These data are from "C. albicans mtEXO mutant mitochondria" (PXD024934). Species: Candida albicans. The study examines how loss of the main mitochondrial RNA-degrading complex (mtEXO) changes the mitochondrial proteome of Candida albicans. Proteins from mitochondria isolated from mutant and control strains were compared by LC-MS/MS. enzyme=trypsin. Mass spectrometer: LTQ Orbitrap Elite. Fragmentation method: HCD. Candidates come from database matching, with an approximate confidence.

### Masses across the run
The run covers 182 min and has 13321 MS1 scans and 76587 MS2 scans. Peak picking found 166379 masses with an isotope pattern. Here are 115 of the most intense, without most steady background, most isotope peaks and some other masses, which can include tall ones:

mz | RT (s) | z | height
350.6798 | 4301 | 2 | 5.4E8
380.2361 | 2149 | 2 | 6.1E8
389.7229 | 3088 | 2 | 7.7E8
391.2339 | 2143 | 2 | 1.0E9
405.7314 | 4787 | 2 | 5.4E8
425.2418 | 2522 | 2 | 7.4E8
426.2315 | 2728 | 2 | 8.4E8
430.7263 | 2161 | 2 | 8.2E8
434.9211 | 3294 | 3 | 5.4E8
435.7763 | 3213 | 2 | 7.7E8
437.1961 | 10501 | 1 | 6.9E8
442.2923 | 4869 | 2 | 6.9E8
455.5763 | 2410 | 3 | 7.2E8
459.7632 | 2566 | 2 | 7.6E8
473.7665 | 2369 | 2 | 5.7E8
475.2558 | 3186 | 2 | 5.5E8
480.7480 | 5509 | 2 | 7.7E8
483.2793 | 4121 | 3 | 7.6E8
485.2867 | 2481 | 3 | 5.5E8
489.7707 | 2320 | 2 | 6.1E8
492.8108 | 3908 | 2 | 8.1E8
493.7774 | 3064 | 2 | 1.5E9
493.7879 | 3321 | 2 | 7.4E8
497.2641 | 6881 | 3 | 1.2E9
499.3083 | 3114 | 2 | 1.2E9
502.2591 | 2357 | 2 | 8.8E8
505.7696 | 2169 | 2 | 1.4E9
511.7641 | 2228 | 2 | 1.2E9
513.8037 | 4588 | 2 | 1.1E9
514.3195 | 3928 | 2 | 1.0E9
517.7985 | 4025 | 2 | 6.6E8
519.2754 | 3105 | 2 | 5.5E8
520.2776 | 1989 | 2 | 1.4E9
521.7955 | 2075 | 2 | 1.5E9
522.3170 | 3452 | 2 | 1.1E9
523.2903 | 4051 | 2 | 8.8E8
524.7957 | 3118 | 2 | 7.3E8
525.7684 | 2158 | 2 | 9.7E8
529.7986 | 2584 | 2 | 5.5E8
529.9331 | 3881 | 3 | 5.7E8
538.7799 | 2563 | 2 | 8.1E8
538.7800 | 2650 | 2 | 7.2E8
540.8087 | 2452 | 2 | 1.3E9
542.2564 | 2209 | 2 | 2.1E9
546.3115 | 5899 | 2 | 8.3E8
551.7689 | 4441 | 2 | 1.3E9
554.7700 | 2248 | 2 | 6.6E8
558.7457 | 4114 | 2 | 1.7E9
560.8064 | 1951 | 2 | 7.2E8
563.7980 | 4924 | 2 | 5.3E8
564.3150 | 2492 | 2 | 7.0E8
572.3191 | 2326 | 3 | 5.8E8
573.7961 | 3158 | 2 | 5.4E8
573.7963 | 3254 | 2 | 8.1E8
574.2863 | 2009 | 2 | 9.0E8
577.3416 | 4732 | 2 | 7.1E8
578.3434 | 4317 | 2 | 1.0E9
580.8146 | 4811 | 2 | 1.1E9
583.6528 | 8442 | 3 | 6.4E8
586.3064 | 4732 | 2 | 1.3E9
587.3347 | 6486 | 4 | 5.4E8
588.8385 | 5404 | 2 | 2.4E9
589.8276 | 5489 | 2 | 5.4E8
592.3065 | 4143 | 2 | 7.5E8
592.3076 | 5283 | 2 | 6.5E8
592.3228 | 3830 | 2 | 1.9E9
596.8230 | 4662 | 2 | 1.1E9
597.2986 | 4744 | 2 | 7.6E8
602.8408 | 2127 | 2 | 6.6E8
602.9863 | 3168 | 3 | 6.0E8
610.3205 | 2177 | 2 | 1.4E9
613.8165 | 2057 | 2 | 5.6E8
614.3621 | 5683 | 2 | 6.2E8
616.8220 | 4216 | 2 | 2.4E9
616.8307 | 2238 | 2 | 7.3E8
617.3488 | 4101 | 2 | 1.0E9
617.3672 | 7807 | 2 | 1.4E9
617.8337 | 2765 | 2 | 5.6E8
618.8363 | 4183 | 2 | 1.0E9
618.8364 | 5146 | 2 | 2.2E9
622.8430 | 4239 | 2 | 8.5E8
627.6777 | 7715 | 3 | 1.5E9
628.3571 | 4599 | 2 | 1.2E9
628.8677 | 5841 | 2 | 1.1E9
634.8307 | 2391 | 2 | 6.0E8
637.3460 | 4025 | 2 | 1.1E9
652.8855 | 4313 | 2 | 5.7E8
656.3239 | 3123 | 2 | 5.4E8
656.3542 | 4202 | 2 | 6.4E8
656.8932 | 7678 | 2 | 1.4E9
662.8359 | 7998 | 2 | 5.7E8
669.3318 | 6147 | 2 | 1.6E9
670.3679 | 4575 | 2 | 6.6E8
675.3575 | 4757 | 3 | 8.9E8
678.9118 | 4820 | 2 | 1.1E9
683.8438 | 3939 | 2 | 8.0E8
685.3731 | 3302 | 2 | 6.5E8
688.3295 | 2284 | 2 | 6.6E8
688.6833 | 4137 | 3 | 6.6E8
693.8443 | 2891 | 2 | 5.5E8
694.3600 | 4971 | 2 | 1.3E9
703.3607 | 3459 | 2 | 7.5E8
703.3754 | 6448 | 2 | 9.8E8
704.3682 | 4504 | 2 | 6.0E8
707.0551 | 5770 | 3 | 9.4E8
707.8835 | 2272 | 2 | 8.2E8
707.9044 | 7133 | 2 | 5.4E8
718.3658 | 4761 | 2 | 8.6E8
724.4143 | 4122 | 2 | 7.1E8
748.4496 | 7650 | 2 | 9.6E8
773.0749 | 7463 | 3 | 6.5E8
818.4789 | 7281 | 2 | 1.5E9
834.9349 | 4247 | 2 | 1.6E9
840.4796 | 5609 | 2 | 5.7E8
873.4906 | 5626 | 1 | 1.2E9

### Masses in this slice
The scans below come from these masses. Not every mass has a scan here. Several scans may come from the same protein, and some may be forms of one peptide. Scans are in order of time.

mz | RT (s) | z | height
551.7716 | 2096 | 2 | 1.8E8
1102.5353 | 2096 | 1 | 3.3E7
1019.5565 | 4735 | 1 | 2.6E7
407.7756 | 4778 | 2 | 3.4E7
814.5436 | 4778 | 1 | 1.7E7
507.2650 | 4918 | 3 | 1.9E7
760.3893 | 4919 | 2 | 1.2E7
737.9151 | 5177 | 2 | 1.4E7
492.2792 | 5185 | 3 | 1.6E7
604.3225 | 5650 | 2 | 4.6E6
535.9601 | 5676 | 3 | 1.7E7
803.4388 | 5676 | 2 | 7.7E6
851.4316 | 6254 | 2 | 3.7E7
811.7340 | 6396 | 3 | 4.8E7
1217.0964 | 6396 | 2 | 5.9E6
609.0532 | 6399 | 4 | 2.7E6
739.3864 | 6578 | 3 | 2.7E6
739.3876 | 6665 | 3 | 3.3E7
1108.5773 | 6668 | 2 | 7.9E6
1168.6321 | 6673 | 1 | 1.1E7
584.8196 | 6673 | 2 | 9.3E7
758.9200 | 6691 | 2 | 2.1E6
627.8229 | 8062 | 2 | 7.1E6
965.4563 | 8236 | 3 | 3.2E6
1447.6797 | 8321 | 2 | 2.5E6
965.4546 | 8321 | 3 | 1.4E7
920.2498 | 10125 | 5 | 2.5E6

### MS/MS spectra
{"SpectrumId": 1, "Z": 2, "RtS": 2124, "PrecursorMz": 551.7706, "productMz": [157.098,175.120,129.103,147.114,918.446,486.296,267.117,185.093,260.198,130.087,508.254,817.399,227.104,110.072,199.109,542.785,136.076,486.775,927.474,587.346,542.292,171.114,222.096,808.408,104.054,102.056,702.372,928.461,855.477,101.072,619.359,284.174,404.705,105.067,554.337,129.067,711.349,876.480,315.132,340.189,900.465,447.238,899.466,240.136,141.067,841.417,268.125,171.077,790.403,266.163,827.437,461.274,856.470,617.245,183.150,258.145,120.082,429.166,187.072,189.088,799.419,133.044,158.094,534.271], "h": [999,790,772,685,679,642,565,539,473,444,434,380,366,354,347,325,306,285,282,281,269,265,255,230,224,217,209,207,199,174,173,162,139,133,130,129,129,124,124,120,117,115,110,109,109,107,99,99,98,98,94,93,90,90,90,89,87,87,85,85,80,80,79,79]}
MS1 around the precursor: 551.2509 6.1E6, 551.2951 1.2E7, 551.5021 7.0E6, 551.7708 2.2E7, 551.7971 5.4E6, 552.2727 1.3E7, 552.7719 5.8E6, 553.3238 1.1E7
What it could be:
1. SPTDDTPEIK (99%)
Ions assigned:
  157.098 a2+
  129.103 y1-H2O+
  147.114 y1+
  918.446 y8+
  486.296 y4+
  185.093 b2+
  260.198 y2+
  130.087 y1-NH3+
  508.254 y9++
  817.399 y7+
  587.346 y5+
  102.056 imm. E
  702.372 y6+
  340.189 int. PEI
  617.245 b6+
  258.145 a3+
  429.166 int. PTDD

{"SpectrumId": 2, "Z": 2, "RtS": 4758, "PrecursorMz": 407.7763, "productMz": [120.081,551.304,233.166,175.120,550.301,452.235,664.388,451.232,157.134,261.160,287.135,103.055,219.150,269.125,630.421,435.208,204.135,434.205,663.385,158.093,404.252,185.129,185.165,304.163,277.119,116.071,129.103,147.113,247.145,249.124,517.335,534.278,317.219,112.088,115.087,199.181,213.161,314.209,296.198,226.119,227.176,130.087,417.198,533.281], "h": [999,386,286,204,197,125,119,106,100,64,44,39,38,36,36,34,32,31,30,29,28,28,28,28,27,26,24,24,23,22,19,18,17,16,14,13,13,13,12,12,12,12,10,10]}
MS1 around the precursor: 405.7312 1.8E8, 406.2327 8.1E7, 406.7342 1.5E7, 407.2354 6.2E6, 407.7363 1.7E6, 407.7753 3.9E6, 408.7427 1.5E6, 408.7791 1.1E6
What it could be:
1. AILLSLGK (90%)
Ions assigned:
  157.134 a2+
  630.421 y6+
  204.135 y2+
  404.252 y4+
  185.129 b2+
  129.103 y1-H2O+
  147.113 y1+
  517.335 y5+
  317.219 y3+
  130.087 y1-NH3+

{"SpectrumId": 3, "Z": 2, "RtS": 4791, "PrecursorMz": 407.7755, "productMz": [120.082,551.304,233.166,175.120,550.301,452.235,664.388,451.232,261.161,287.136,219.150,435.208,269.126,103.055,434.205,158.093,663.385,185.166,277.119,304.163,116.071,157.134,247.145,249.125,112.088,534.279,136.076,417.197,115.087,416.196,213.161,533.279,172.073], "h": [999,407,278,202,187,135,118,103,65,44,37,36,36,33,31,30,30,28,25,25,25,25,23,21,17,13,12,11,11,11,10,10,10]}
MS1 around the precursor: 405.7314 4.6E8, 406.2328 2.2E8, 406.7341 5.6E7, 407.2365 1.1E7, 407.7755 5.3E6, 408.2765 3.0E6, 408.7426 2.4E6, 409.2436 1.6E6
What it could be:
1. AILLSLGK (60%)
2. another sequence or form (40%)
Ions assigned:
  157.134 a2+

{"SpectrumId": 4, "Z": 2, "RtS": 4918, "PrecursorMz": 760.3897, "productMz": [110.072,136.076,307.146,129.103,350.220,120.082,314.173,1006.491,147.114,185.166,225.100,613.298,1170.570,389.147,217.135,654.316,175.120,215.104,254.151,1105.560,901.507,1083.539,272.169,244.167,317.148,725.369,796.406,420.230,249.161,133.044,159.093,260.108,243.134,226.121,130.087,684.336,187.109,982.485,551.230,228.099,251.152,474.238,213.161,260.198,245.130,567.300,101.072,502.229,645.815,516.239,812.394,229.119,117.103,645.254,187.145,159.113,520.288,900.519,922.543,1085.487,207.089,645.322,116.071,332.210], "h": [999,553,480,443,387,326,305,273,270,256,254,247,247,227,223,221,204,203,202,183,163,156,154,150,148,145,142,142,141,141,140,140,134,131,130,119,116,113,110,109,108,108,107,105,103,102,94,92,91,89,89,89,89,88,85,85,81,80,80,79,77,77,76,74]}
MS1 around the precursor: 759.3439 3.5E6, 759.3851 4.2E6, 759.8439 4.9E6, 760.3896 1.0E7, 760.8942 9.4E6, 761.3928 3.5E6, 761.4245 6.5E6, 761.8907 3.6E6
What it could be:
1. VIHSTWAGTFLC[+57.0215]K (99%)
Ions assigned:
  110.072 imm. H
  307.146 y2+
  129.103 y1-H2O+
  350.220 b3+
  120.082 imm. F
  147.114 y1+
  185.166 a2+
  1170.570 y10+
  654.316 y11++
  1083.539 y9+
  725.369 y6+
  796.406 y7+
  420.230 y3+
  133.044 imm. C(cam)
  159.093 imm. W
  130.087 y1-NH3+
  982.485 y8+
  213.161 b2+
  567.300 y4+
  520.288 b5-H2O+
  332.210 b3-H2O+

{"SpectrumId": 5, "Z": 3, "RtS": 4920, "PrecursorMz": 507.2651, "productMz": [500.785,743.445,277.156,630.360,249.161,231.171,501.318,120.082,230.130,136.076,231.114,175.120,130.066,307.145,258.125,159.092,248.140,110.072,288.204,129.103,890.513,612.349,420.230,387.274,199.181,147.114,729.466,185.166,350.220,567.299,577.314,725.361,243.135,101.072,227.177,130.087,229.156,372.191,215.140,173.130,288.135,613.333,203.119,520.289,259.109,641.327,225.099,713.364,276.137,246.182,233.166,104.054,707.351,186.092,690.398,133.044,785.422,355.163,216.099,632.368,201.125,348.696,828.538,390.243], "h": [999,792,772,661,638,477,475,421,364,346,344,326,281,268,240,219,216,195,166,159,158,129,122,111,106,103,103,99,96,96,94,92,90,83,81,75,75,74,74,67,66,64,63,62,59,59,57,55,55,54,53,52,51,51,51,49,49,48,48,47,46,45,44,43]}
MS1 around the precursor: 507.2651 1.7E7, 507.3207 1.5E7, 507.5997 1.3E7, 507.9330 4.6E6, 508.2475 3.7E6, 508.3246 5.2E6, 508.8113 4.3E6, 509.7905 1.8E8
The same neutral mass as scan 4, at another charge and at about the same time. Shared peaks include scan 4's b3+, y1+, y2+, y3+ and y4+.
What it could be:
1. VIHSTWAGTFLC[+57.0215]K (95%)
Ions assigned:
  120.082 imm. F
  307.145 y2+
  159.092 imm. W
  110.072 imm. H
  129.103 y1-H2O+
  420.230 y3+
  147.114 y1+
  185.166 a2+
  350.220 b3+
  567.299 y4+
  130.087 y1-NH3+
  520.289 b5-H2O+
  707.351 y6-H2O+
  133.044 imm. C(cam)

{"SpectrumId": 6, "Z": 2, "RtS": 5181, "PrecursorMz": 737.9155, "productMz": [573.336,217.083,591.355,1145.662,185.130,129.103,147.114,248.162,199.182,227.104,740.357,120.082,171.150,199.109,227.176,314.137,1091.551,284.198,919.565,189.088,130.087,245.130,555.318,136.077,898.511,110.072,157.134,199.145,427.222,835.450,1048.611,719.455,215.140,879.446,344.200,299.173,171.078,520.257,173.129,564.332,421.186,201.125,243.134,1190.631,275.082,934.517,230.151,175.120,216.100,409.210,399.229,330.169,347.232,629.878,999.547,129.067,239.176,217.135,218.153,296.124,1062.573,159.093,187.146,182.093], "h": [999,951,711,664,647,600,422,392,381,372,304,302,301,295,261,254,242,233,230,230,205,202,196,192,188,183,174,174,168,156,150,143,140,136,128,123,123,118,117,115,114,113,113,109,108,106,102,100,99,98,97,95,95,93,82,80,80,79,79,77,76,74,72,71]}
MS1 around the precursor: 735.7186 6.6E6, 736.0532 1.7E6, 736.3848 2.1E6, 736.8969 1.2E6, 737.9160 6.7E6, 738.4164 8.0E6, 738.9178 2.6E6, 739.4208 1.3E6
What it could be:
1. TDIPESLKPFVTK (99%)
Ions assigned:
  573.336 y10++
  217.083 b2+
  591.355 y5+
  1145.662 y10+
  129.103 y1-H2O+
  147.114 y1+
  248.162 y2+
  227.104 int. PE
  120.082 imm. F
  199.109 int. PE-CO
  314.137 int. PES
  919.565 y8+
  189.088 a2+
  130.087 y1-NH3+
  245.130 int. PF
  555.318 int. PESLK
  427.222 b4+
  1048.611 y9+
  719.455 y6+
  344.200 int. PFV
  173.129 int. SL-CO
  564.332 y10-H2O++
  201.125 int. SL
  230.151 y2-H2O+
  409.210 b4-H2O+
  399.229 a4+
  330.169 b3+
  347.232 y3+
  629.878 y11++
  217.135 int. PF-CO
  296.124 int. PES-H2O

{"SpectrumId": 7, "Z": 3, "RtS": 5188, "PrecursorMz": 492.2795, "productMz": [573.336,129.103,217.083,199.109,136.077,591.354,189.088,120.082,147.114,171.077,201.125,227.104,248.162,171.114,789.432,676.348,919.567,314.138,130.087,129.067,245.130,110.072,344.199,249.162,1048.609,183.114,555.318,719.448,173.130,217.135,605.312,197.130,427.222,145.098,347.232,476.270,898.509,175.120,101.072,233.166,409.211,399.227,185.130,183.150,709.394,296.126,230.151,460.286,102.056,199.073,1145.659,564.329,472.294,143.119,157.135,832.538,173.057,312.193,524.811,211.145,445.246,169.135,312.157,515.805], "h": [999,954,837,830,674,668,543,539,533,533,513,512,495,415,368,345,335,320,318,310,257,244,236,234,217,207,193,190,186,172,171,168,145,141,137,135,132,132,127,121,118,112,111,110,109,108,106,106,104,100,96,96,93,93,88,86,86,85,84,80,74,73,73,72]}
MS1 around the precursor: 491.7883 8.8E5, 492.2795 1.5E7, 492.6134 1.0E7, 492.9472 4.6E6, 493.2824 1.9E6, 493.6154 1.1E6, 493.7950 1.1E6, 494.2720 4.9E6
Same neutral mass as scan 6, at another charge and at about the same time. Recurring here: that scan's y2+, y3+, y5+, y6+, y8+, y9+, y10+ and y10++.
What it could be:
1. TDIPESLKPFVTK (99%)
Ions assigned:
  573.336 y10++
  129.103 y1-H2O+
  217.083 b2+
  199.109 int. PE-CO
  591.354 y5+
  189.088 a2+
  120.082 imm. F
  147.114 y1+
  201.125 int. SL
  227.104 int. PE
  248.162 y2+
  919.567 y8+
  314.138 int. PES
  130.087 y1-NH3+
  245.130 int. PF
  344.199 int. PFV
  1048.609 y9+
  183.114 int. SL-H2O
  555.318 int. PESLK
  719.448 y6+
  173.130 int. SL-CO
  217.135 int. PF-CO
  427.222 b4+
  347.232 y3+
  409.211 b4-H2O+
  399.227 a4+
  183.150 int. IP-CO
  296.126 int. PES-H2O
  230.151 y2-H2O+
  460.286 y8++
  102.056 imm. E
  199.073 b2-H2O+
  1145.659 y10+
  564.329 y10-H2O++
  472.294 int. KPFV
  832.538 y7+
  524.811 y9++
  211.145 int. IP
  445.246 int. PFVT
  312.157 b3-H2O+
  515.805 y9-H2O++

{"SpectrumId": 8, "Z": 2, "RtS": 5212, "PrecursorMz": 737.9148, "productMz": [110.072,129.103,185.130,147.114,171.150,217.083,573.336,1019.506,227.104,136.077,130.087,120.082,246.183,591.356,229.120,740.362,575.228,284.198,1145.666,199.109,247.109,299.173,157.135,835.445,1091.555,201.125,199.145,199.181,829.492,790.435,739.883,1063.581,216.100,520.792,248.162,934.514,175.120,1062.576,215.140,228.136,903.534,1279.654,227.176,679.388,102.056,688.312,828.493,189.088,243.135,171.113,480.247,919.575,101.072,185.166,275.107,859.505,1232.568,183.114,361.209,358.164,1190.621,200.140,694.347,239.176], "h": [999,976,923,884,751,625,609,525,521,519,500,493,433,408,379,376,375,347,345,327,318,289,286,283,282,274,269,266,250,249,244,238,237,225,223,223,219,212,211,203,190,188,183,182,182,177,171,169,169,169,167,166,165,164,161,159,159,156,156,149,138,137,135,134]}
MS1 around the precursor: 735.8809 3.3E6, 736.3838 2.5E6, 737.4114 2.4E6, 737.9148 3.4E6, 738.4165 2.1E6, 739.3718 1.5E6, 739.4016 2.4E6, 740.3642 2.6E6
Same precursor as scan 6. The peaks in common include scan 6's b2+, y1+, y2+, y5+, y8+, y10+ and y10++.
What it could be:
1. TDIPESLKPFVTK (99%)
Ions assigned:
  129.103 y1-H2O+
  147.114 y1+
  217.083 b2+
  573.336 y10++
  130.087 y1-NH3+
  120.082 imm. F
  591.356 y5+
  1145.666 y10+
  248.162 y2+
  102.056 imm. E
  189.088 a2+
  919.575 y8+

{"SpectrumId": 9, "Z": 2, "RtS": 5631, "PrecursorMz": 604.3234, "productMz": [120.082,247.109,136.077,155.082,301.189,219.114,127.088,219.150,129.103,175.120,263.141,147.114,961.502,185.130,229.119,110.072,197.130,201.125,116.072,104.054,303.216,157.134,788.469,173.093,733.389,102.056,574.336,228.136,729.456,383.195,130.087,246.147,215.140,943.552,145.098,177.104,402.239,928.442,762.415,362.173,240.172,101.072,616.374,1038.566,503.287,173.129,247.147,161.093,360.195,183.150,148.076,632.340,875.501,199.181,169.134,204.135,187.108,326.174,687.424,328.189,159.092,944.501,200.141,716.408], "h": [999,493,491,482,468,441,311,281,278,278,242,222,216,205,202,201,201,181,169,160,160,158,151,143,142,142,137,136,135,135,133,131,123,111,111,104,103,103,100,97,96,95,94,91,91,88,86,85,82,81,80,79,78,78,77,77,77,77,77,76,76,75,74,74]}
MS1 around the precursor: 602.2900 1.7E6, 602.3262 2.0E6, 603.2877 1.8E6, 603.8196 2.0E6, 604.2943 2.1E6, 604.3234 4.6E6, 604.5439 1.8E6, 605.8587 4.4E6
What it could be:
1. FVDLTVEAGTR (99%)
Ions assigned:
  120.082 imm. F
  219.150 a2+
  175.120 y1+
  961.502 y9+
  733.389 y7+
  102.056 imm. E
  362.173 b3+
  247.147 b2+
  632.340 y6+

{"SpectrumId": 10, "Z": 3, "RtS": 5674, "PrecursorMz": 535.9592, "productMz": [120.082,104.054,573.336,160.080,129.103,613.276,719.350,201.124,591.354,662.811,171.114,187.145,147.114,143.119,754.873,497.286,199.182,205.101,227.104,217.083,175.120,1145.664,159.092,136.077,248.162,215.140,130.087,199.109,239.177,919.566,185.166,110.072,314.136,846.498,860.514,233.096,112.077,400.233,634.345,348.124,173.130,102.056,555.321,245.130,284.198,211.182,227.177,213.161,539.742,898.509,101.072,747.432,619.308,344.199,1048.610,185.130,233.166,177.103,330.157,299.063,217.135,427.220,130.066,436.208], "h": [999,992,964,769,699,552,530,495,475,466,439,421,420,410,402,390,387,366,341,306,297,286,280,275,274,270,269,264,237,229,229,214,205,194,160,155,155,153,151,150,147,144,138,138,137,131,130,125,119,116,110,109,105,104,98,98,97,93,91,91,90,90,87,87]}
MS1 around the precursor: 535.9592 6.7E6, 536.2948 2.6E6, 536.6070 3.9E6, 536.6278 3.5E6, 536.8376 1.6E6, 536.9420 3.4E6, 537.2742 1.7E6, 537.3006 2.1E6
Against scan 7, the neutral mass is about 131.04 Da heavier. Recurring here: that scan's y1+, y2+, y5+, y8+, y9+, y10+ and y10++. Moved by the same mass: scan 7's b2+ to 348.124 (b3+ here).
What it could be:
1. MTDIPESLKPFVTK (99%)
Ions assigned:
  120.082 imm. F
  104.054 imm. M
  573.336 y10++
  129.103 y1-H2O+
  591.354 y5+
  147.114 y1+
  205.101 a2+
  1145.664 y10+
  248.162 y2+
  130.087 y1-NH3+
  919.566 y8+
  314.136 int. PES
  233.096 b2+
  348.124 b3+
  102.056 imm. E
  555.321 int. PESLK
  344.199 int. PFV
  1048.610 y9+
  427.220 int. TDIP

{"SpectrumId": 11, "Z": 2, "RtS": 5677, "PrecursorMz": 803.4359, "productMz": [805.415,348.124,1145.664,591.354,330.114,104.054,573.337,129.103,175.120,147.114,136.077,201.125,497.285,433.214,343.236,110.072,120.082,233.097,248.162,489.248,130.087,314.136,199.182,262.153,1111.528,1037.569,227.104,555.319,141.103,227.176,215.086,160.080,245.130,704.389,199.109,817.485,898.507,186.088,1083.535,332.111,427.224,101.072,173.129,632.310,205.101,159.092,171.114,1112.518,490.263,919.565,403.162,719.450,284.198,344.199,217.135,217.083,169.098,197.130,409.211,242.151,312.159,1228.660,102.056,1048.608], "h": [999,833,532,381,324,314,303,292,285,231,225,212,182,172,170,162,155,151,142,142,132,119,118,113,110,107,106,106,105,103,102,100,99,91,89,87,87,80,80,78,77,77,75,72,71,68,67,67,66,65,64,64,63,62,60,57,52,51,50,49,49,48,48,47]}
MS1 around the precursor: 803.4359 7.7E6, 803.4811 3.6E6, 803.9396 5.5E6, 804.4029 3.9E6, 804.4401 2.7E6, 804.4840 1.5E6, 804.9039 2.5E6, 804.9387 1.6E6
Same neutral mass as scan 10, at another charge and at about the same time. Recurring here: scan 10's b3+, y1+, y2+, y5+, y8+, y9+, y10+ and y10++.
What it could be:
1. MTDIPESLKPFVTK (99%)
Ions assigned:
  348.124 b3+
  1145.664 y10+
  591.354 y5+
  330.114 b3-H2O+
  104.054 imm. M
  573.337 y10++
  129.103 y1-H2O+
  147.114 y1+
  120.082 imm. F
  233.097 b2+
  248.162 y2+
  130.087 y1-NH3+
  314.136 int. PES
  555.319 int. PESLK
  215.086 b2-H2O+
  427.224 int. TDIP
  205.101 a2+
  919.565 y8+
  719.450 y6+
  344.199 int. PFV
  102.056 imm. E
  1048.608 y9+

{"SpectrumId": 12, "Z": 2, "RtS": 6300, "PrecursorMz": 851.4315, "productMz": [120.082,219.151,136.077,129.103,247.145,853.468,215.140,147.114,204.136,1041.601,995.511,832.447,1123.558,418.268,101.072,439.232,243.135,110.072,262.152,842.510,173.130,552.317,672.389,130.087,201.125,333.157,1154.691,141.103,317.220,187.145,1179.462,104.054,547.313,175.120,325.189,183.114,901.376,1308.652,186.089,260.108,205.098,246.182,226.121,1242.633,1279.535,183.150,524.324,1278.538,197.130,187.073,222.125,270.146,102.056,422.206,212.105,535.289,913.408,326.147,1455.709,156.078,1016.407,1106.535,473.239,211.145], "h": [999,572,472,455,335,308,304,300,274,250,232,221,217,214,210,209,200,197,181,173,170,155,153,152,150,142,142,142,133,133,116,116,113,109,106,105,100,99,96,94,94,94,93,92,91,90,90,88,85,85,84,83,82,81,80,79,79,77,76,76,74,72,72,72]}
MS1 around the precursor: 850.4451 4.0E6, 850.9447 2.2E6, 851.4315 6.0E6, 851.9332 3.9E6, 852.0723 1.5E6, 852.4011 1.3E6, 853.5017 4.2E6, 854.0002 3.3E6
What it could be:
1. FVFGQQYGEVETLGK (99%)
Ions assigned:
  120.082 imm. F
  219.151 a2+
  136.077 imm. Y
  129.103 y1-H2O+
  247.145 b2+
  215.140 int. TL
  147.114 y1+
  204.136 y2+
  995.511 y9+
  832.447 y8+
  418.268 y4+
  101.072 imm. Q
  130.087 y1-NH3+
  333.157 int. FGQ
  317.220 y3+
  187.145 int. TL-CO
  547.313 y5+
  1308.652 y12+
  186.089 int. GQ
  205.098 int. FG
  197.130 int. TL-H2O
  187.073 int. GE
  102.056 imm. E
  1455.709 y13+
  1106.535 y10-NH3+

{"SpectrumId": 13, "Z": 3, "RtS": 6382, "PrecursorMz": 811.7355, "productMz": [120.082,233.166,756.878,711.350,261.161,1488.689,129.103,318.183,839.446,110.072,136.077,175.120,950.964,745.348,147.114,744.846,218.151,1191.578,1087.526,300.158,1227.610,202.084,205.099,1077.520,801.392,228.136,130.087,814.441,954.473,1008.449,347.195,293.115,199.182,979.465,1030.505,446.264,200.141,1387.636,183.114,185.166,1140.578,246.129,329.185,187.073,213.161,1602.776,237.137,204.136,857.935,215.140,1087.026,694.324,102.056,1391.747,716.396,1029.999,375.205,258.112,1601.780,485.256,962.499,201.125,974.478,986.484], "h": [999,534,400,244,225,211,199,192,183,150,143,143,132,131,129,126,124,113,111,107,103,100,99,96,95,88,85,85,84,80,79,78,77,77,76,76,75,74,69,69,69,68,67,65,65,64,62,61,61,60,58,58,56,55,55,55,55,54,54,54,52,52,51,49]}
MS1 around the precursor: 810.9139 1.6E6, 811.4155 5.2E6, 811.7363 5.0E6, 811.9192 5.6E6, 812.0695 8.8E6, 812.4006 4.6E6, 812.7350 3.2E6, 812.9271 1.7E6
What it could be:
1. FLNSAGELITC[+57.0215]SSVDKPEYFR (99%)
Ions assigned:
  120.082 imm. F
  233.166 a2+
  711.350 y5+
  261.161 b2+
  1488.689 y12+
  839.446 y6+
  136.077 imm. Y
  175.120 y1+
  950.964 y16++
  745.348 y12++ iso1
  744.846 y12++
  1087.526 y19++ iso1
  300.158 int. GEL
  1227.610 y10+
  202.084 int. NS
  801.392 y13++
  228.136 int. LN
  954.473 y7+
  293.115 int. EY
  1030.505 y18++ iso1
  200.141 int. LN-CO
  1387.636 y11+
  1140.578 y9+
  187.073 int. GE
  1602.776 y13+ iso1
  857.935 y14++
  215.140 int. IT
  1087.026 y19++
  694.324 y11++
  102.056 imm. E
  1029.999 y18++
  375.205 b3+
  258.112 int. AGE
  1601.780 y13+
  485.256 y3+
  986.484 y17++

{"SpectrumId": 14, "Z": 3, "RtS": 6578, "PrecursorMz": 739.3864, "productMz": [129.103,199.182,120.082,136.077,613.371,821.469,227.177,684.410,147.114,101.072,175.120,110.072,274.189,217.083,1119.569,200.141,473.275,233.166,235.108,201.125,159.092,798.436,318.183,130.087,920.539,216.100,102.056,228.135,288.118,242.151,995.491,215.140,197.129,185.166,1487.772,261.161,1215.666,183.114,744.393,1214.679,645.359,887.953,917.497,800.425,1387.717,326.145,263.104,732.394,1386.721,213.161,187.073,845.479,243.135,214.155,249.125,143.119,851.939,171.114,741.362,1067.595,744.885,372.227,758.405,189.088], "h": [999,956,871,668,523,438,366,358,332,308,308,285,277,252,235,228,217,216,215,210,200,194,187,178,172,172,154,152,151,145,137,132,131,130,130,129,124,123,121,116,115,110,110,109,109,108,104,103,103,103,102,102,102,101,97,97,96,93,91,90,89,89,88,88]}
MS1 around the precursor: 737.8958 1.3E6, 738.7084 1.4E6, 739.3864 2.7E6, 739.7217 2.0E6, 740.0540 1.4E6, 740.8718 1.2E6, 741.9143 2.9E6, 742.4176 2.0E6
What it could be:
1. IITDASQTGDFFVHAPIEVR (99%)
Ions assigned:
  199.182 a2+
  120.082 imm. F
  613.371 y5+
  821.469 y7+
  227.177 b2+
  684.410 y6+
  101.072 imm. Q
  175.120 y1+
  110.072 imm. H
  274.189 y2+
  920.539 y8+
  102.056 imm. E
  288.118 int. TDA
  995.491 y18++
  1487.772 y13+
  744.393 y13++
  1214.679 y10+
  1387.717 y12+ iso1
  1386.721 y12+
  851.939 y15++
  1067.595 y9+

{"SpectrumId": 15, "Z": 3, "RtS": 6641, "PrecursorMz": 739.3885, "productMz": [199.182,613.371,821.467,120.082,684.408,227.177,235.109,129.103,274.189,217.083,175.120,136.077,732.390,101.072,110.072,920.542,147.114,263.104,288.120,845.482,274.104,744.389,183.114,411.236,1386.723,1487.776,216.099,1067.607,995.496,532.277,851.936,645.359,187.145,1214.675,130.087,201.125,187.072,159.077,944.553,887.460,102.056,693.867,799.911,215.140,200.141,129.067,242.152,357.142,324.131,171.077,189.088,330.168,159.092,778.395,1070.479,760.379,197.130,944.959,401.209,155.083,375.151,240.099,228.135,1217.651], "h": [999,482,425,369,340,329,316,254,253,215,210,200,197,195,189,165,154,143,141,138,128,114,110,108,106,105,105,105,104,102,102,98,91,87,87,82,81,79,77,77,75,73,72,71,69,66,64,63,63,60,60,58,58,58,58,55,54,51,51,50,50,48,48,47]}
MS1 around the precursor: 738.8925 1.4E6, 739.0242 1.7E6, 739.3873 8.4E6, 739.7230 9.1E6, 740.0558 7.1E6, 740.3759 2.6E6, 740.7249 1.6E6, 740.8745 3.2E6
Same precursor as scan 14. Shared peaks include that scan's y8+, y9+, y10+, y12+, y13+, y13++, y15++ and y18++.
What it could be:
1. IITDASQTGDFFVHAPIEVR (99%)
Ions assigned:
  199.182 a2+
  613.371 y5+
  821.467 y7+
  120.082 imm. F
  684.408 y6+
  227.177 b2+
  235.109 int. DF-CO
  274.189 y2+
  217.083 int. TD
  175.120 y1+
  101.072 imm. Q
  110.072 imm. H
  920.542 y8+
  263.104 int. DF
  288.120 int. TDA
  274.104 int. DAS
  744.389 y13++
  411.236 y7++
  1386.723 y12+
  1487.776 y13+
  216.099 int. SQ
  1067.607 y9+
  995.496 y18++
  851.936 y15++
  187.145 int. IT-CO
  1214.675 y10+
  187.072 int. DA
  159.077 int. AS
  887.460 b9+
  102.056 imm. E
  693.867 y12++
  799.911 y14-NH3++
  215.140 int. IT
  189.088 int. TD-CO
  330.168 int. ITD
  197.130 int. IT-H2O
  401.209 int. ITDA
  375.151 int. TDAS

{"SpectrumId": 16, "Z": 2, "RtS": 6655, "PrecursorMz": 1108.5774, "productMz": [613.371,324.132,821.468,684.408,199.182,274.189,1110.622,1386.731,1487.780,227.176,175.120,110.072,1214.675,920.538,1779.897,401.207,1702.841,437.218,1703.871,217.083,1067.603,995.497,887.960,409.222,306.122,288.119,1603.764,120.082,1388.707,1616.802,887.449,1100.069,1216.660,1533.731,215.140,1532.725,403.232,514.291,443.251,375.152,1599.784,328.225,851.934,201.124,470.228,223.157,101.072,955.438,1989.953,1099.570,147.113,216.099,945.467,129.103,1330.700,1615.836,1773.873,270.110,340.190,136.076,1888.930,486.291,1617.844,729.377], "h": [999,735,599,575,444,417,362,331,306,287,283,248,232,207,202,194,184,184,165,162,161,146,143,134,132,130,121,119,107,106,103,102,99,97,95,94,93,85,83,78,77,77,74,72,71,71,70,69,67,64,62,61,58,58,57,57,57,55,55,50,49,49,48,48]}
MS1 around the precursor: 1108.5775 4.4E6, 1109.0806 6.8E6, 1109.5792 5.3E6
The same neutral mass as scan 14, in a different charge state. The peaks in common include scan 14's y7+, y8+, y9+, y10+, y12+, y13+, y15++ and y18++.
What it could be:
1. IITDASQTGDFFVHAPIEVR (99%)
Ions assigned:
  613.371 y5+
  821.468 y7+
  684.408 y6+
  199.182 a2+
  274.189 y2+
  1386.731 y12+
  1487.780 y13+
  227.176 b2+
  175.120 y1+
  110.072 imm. H
  1214.675 y10+
  920.538 y8+
  401.207 int. ITDA
  1702.841 y15+
  217.083 int. TD
  1067.603 y9+
  995.497 y18++
  288.119 int. TDA
  1603.764 b15+
  120.082 imm. F
  887.449 b9+
  1100.069 p-NH3++
  215.140 int. IT
  403.232 y3+
  514.291 b5+
  443.251 b4+
  375.152 int. TDAS
  328.225 b3+
  851.934 y15++
  101.072 imm. Q
  1989.953 y18+
  1099.570 p-H2O++
  216.099 int. SQ
  1615.836 y14+
  270.110 int. TDA-H2O
  340.190 int. PIE
  1888.930 y17+
  729.377 b7+

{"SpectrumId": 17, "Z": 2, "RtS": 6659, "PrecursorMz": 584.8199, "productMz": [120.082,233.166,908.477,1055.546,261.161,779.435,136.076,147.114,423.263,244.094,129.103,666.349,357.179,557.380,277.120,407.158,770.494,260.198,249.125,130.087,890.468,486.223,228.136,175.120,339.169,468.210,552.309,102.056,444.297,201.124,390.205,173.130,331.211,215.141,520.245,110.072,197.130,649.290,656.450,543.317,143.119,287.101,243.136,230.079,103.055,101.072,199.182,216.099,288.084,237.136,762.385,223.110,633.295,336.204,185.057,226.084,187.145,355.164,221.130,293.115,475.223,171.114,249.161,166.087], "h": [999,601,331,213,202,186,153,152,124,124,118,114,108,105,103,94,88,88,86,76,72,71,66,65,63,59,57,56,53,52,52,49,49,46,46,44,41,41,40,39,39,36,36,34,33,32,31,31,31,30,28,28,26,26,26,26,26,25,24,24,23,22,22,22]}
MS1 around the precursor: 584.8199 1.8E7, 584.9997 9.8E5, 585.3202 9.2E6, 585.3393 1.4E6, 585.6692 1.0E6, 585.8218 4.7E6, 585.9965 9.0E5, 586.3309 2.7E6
What it could be:
1. IFELNEYLK (99%)
Ions assigned:
  120.082 imm. F
  233.166 a2+
  908.477 y7+
  1055.546 y8+
  261.161 b2+
  779.435 y6+
  136.076 imm. Y
  147.114 y1+
  423.263 y3+
  244.094 int. NE
  129.103 y1-H2O+
  666.349 y5+
  357.179 int. ELN
  277.120 int. FE
  407.158 int. NEY
  260.198 y2+
  249.125 int. FE-CO
  130.087 y1-NH3+
  890.468 y7-H2O+
  486.223 int. ELNE
  228.136 int. LN
  339.169 int. ELN-H2O
  552.309 y4+
  102.056 imm. E
  390.205 b3+
  215.141 int. EL-CO
  520.245 int. LNEY
  243.136 int. EL
  216.099 int. NE-CO
  226.084 int. NE-H2O
  293.115 int. EY

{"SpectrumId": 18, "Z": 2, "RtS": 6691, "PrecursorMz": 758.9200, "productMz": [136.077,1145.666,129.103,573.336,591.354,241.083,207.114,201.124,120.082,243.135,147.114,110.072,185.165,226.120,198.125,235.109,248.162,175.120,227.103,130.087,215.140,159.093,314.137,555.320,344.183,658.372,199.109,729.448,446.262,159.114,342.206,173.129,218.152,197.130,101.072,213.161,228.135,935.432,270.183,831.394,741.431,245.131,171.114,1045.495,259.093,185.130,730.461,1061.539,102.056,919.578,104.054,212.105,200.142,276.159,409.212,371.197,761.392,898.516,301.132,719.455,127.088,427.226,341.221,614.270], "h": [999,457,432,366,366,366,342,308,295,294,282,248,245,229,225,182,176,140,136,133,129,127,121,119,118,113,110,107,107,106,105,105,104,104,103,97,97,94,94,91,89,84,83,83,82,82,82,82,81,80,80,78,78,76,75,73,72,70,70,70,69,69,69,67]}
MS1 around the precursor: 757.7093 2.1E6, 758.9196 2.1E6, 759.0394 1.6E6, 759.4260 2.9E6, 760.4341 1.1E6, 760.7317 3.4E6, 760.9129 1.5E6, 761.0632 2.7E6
Against scan 7, the neutral mass is about 42.01 Da heavier. The peaks in common include scan 7's y1+, y2+, y5+, y6+, y10+ and y10++. Shifted by that mass: that scan's b2+ to 259.093.
What it could be:
1. [+42.0106]-TDIPESLKPFVTK (99%)
Ions assigned:
  1145.666 y10+
  129.103 y1-H2O+
  573.336 y10++
  591.354 y5+
  241.083 b2-H2O+
  120.082 imm. F
  147.114 y1+
  248.162 y2+
  130.087 y1-NH3+
  314.137 int. PES
  555.320 int. PESLK
  344.183 a3+
  259.093 b2+
  102.056 imm. E
  719.455 y6+

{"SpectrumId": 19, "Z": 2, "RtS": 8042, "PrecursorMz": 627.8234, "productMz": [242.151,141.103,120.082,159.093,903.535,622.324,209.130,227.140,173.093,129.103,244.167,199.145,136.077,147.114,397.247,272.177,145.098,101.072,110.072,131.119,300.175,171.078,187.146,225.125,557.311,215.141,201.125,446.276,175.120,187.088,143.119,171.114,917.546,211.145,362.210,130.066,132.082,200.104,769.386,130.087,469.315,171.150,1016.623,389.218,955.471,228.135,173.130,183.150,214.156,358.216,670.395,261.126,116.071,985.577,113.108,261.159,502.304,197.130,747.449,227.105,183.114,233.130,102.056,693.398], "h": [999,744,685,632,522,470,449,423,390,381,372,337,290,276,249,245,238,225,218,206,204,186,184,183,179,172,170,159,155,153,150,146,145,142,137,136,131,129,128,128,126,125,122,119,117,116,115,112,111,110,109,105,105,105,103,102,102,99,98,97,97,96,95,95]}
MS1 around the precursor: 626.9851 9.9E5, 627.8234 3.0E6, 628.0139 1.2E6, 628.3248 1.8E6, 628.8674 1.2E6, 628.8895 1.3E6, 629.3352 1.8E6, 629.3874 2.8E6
What it could be:
1. IWWFPYTNK (99%)
Ions assigned:
  120.082 imm. F
  159.093 imm. W
  622.324 y5+
  129.103 y1-H2O+
  136.077 imm. Y
  147.114 y1+
  272.177 a2+
  300.175 b2+
  362.210 y3+
  769.386 y6+
  130.087 y1-NH3+
  955.471 y7+
  261.159 y2+

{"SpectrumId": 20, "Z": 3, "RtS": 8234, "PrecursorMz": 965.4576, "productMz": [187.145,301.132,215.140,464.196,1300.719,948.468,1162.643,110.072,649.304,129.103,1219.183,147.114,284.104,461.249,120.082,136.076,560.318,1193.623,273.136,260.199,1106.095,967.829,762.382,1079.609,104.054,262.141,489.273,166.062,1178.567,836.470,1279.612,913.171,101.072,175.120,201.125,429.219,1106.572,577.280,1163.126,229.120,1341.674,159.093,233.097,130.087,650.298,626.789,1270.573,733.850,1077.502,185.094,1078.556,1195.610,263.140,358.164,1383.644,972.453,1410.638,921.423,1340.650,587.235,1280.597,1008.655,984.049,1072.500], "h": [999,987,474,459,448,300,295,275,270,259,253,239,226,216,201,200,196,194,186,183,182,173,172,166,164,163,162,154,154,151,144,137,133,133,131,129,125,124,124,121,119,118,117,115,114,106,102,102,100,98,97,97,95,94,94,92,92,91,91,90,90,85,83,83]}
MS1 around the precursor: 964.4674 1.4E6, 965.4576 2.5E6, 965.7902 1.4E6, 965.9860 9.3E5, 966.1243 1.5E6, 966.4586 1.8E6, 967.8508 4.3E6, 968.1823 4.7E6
What it could be:
1. TIMTVGSGHSPSDLTMTTEWLC[+57.0215]NLDK (99%)
Ions assigned:
  187.145 a2+
  215.140 b2+
  948.468 y7+
  110.072 imm. H
  649.304 y5+
  129.103 y1-H2O+
  147.114 y1+
  762.382 y6+
  104.054 imm. M
  262.141 y2+
  489.273 y4+
  1178.567 y9+
  1279.612 y10+
  429.219 b4-H2O+
  159.093 imm. W
  130.087 y1-NH3+
  626.789 b13-H2O++
  1270.573 b13+
  733.850 b15-H2O++
  1077.502 y8+
  1383.644 b14+
  1410.638 y11+
Likely interfering peptide: LDENDFDLEYIVANTR, charge 2, m/z 963.96; its peaks: y1+ 175.120, b2+ 229.120, b3+ 358.164, y4+ 461.249, y5+ 560.318, b5+ 587.235, y7+ 836.470, y10+ 1193.623

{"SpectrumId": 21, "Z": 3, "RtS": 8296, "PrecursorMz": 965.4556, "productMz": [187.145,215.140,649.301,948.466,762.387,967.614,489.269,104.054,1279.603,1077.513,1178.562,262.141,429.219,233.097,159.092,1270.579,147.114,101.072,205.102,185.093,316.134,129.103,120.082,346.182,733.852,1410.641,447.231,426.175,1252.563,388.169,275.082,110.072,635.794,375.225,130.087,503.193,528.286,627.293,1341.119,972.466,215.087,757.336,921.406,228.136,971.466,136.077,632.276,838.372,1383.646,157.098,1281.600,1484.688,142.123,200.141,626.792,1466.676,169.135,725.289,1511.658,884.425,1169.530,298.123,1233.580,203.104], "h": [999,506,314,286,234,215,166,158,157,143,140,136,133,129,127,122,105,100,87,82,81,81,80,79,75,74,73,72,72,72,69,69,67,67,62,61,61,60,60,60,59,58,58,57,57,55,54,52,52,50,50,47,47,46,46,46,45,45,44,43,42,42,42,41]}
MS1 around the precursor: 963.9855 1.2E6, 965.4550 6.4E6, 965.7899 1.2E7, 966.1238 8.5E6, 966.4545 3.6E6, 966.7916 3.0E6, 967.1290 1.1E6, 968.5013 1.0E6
Same precursor as scan 20. Shared peaks include that scan's y4+, y5+, y6+, y7+, y8+, y9+, y10+ and y11+.
What it could be:
1. TIMTVGSGHSPSDLTMTTEWLC[+57.0215]NLDK (99%)
Ions assigned:
  187.145 a2+
  215.140 b2+
  649.301 y5+
  948.466 y7+
  762.387 y6+
  489.269 y4+
  104.054 imm. M
  1279.603 y10+
  1077.513 y8+
  1178.562 y9+
  262.141 y2+
  429.219 b4-H2O+
  233.097 int. MT
  159.092 imm. W
  1270.579 b13+
  147.114 y1+
  205.102 int. MT-CO
  185.093 int. SP
  129.103 y1-H2O+
  346.182 b3+
  733.852 b15-H2O++
  1410.641 y11+
  447.231 b4+
  1252.563 b13-H2O+
  388.169 int. LC[+57.0215]N
  275.082 int. C[+57.0215]N
  110.072 imm. H
  635.794 b13++
  375.225 y3+
  130.087 y1-NH3+
  503.193 int. C[+57.0215]NLD
  528.286 b5-H2O+
  627.293 b13-H2O++ iso1
  972.466 b10+ iso1
  215.087 int. MT-H2O
  228.136 int. NL
  971.466 b10+
  632.276 y5-NH3+
  1383.646 b14+
  157.098 int. VG
  200.141 int. NL-CO
  626.792 b13-H2O++
  884.425 b9+
  203.104 int. TT

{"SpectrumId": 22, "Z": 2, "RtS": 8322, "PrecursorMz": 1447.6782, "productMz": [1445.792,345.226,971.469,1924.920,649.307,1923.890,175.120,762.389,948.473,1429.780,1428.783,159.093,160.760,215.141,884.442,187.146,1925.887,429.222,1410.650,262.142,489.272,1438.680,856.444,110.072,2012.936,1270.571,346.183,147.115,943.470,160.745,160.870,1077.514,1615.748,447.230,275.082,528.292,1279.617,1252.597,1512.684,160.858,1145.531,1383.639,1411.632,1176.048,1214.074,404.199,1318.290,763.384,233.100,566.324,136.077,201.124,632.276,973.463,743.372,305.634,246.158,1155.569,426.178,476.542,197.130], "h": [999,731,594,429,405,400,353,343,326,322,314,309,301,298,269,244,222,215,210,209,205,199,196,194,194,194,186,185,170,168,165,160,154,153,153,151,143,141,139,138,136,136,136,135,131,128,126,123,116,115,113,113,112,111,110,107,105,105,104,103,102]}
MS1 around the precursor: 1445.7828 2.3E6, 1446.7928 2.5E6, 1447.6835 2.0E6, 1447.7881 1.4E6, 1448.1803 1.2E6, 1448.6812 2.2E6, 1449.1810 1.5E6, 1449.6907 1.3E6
Same neutral mass as scan 21, in a different charge state and at about the same time. Shared peaks include scan 21's y2+, y4+, y5+, y6+, y7+, y8+, y10+ and y11+.
What it could be:
1. TIMTVGSGHSPSDLTMTTEWLC[+57.0215]NLDK (99%)
Ions assigned:
  971.469 b10+
  649.307 y5+
  1923.890 y16+
  762.389 y6+
  948.473 y7+
  159.093 imm. W
  215.141 b2+
  884.442 b9+
  187.146 a2+
  429.222 b4-H2O+
  1410.650 y11+
  262.142 y2+
  489.272 y4+
  1438.680 p-H2O++
  856.444 a9+
  110.072 imm. H
  1270.571 b13+
  346.183 b3+
  147.115 y1+
  943.470 a10+
  1077.514 y8+
  1615.748 b16+
  447.230 b4+
  275.082 int. C[+57.0215]N
  528.292 b5-H2O+
  1279.617 y10+
  1252.597 b13-H2O+
  233.100 int. MT
  201.124 int. TV
  632.276 y5-NH3+
  1155.569 b12+
  197.130 b2-H2O+

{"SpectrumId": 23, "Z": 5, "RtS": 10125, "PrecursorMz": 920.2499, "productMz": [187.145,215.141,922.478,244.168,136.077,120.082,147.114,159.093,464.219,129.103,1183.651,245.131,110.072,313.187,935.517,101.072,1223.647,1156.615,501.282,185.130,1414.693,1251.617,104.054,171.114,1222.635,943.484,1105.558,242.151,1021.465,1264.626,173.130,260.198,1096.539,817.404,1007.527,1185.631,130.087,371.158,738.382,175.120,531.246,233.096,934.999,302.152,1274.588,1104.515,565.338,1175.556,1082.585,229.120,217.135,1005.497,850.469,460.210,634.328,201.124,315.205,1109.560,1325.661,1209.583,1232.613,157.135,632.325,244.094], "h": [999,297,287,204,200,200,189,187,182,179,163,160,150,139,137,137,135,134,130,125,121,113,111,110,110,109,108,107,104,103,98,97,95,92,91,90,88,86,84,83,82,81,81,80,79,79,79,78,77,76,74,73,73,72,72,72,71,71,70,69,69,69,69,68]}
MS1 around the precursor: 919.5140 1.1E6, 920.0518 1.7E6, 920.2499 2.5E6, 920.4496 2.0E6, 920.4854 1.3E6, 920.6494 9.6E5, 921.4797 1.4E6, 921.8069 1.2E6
What it could be:
1. TIMTVGSGHSPSDLTMTTEWLC[+57.0215]NLDKFN[+0.9840]HVLLEEPYYAPK via the M+1 peak (20%)
2. TIMTVGSGHSPSDLTMTTEWLC[+57.0215]N[+0.9840]LDKFNHVLLEEPYYAPK via the M+1 peak (20%)
3. TIMTVGSGHSPSDLTMTTEWLC[+57.0215]NLDKFNHVLLEEPYYAPK via the M+2 peak (15%)
4. another sequence or form (45%)
Ions assigned for the leading candidate:
  187.145 a2+
  215.141 b2+
  244.168 y2+
  136.077 imm. Y
  120.082 imm. F
  147.114 y1+
  159.093 imm. W
  129.103 y1-H2O+
  110.072 imm. H
  1223.647 y10+ iso1
  104.054 imm. M
  1222.635 y10+
  130.087 y1-NH3+
  738.382 y6+
  315.205 y3+
  1109.560 y9+
  1325.661 y21++
  1232.613 y20++

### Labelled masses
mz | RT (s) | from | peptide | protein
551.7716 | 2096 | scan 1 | SPTDDTPEIK | ALO1
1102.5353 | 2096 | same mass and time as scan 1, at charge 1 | SPTDDTPEIK | ALO1
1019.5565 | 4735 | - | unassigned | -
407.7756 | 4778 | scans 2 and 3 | AILLSLGK | ALO1
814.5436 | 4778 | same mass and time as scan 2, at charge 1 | AILLSLGK | ALO1
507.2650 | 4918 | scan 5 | VIHSTWAGTFLC[+57.0215]K | ALO1
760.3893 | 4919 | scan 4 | VIHSTWAGTFLC[+57.0215]K | ALO1
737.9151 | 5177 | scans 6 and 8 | TDIPESLKPFVTK | ALO1
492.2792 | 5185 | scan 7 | TDIPESLKPFVTK | ALO1
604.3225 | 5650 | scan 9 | FVDLTVEAGTR | ALO1
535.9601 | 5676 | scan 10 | MTDIPESLKPFVTK | ALO1
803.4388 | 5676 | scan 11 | MTDIPESLKPFVTK | ALO1
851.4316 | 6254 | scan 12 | FVFGQQYGEVETLGK | ALO1
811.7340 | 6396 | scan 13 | FLNSAGELITC[+57.0215]SSVDKPEYFR | ALO1
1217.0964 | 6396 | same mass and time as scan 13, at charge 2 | FLNSAGELITC[+57.0215]SSVDKPEYFR | ALO1
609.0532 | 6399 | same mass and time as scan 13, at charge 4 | FLNSAGELITC[+57.0215]SSVDKPEYFR | ALO1
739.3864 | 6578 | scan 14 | IITDASQTGDFFVHAPIEVR | ALO1
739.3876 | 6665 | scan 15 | IITDASQTGDFFVHAPIEVR | ALO1
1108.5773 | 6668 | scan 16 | IITDASQTGDFFVHAPIEVR | ALO1
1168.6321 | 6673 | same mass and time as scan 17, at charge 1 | IFELNEYLK | ALO1
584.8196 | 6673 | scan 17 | IFELNEYLK | ALO1
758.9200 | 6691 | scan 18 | [+42.0106]-TDIPESLKPFVTK | ALO1
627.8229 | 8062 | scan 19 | IWWFPYTNK | ALO1
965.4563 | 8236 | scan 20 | TIMTVGSGHSPSDLTMTTEWLC[+57.0215]NLDK | ALO1
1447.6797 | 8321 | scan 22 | TIMTVGSGHSPSDLTMTTEWLC[+57.0215]NLDK | ALO1
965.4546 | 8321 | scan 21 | TIMTVGSGHSPSDLTMTTEWLC[+57.0215]NLDK | ALO1
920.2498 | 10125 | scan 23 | TIMTVGSGHSPSDLTMTTEWLC[+57.0215]NLDKFN[+0.9840]HVLLEEPYYAPK via the M+1 peak (only a guess) | ALO1, if the peptide is right

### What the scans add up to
- Scans 1, 2, 4, 5, 6, 7, 8, 9, 10, 11, 12, 13, 14, 15, 16, 17, 18, 19, 20, 21 and 22: 12 peptides of D-arabinono-1,4-lactone oxidase (ALO1, O93852). These scans cover residues 1-14, 16-28, 54-79, 94-123, 167-195, 240-248, 299-313 and 355-374 of its 557 residues. Scans 3 and 23 may belong here too.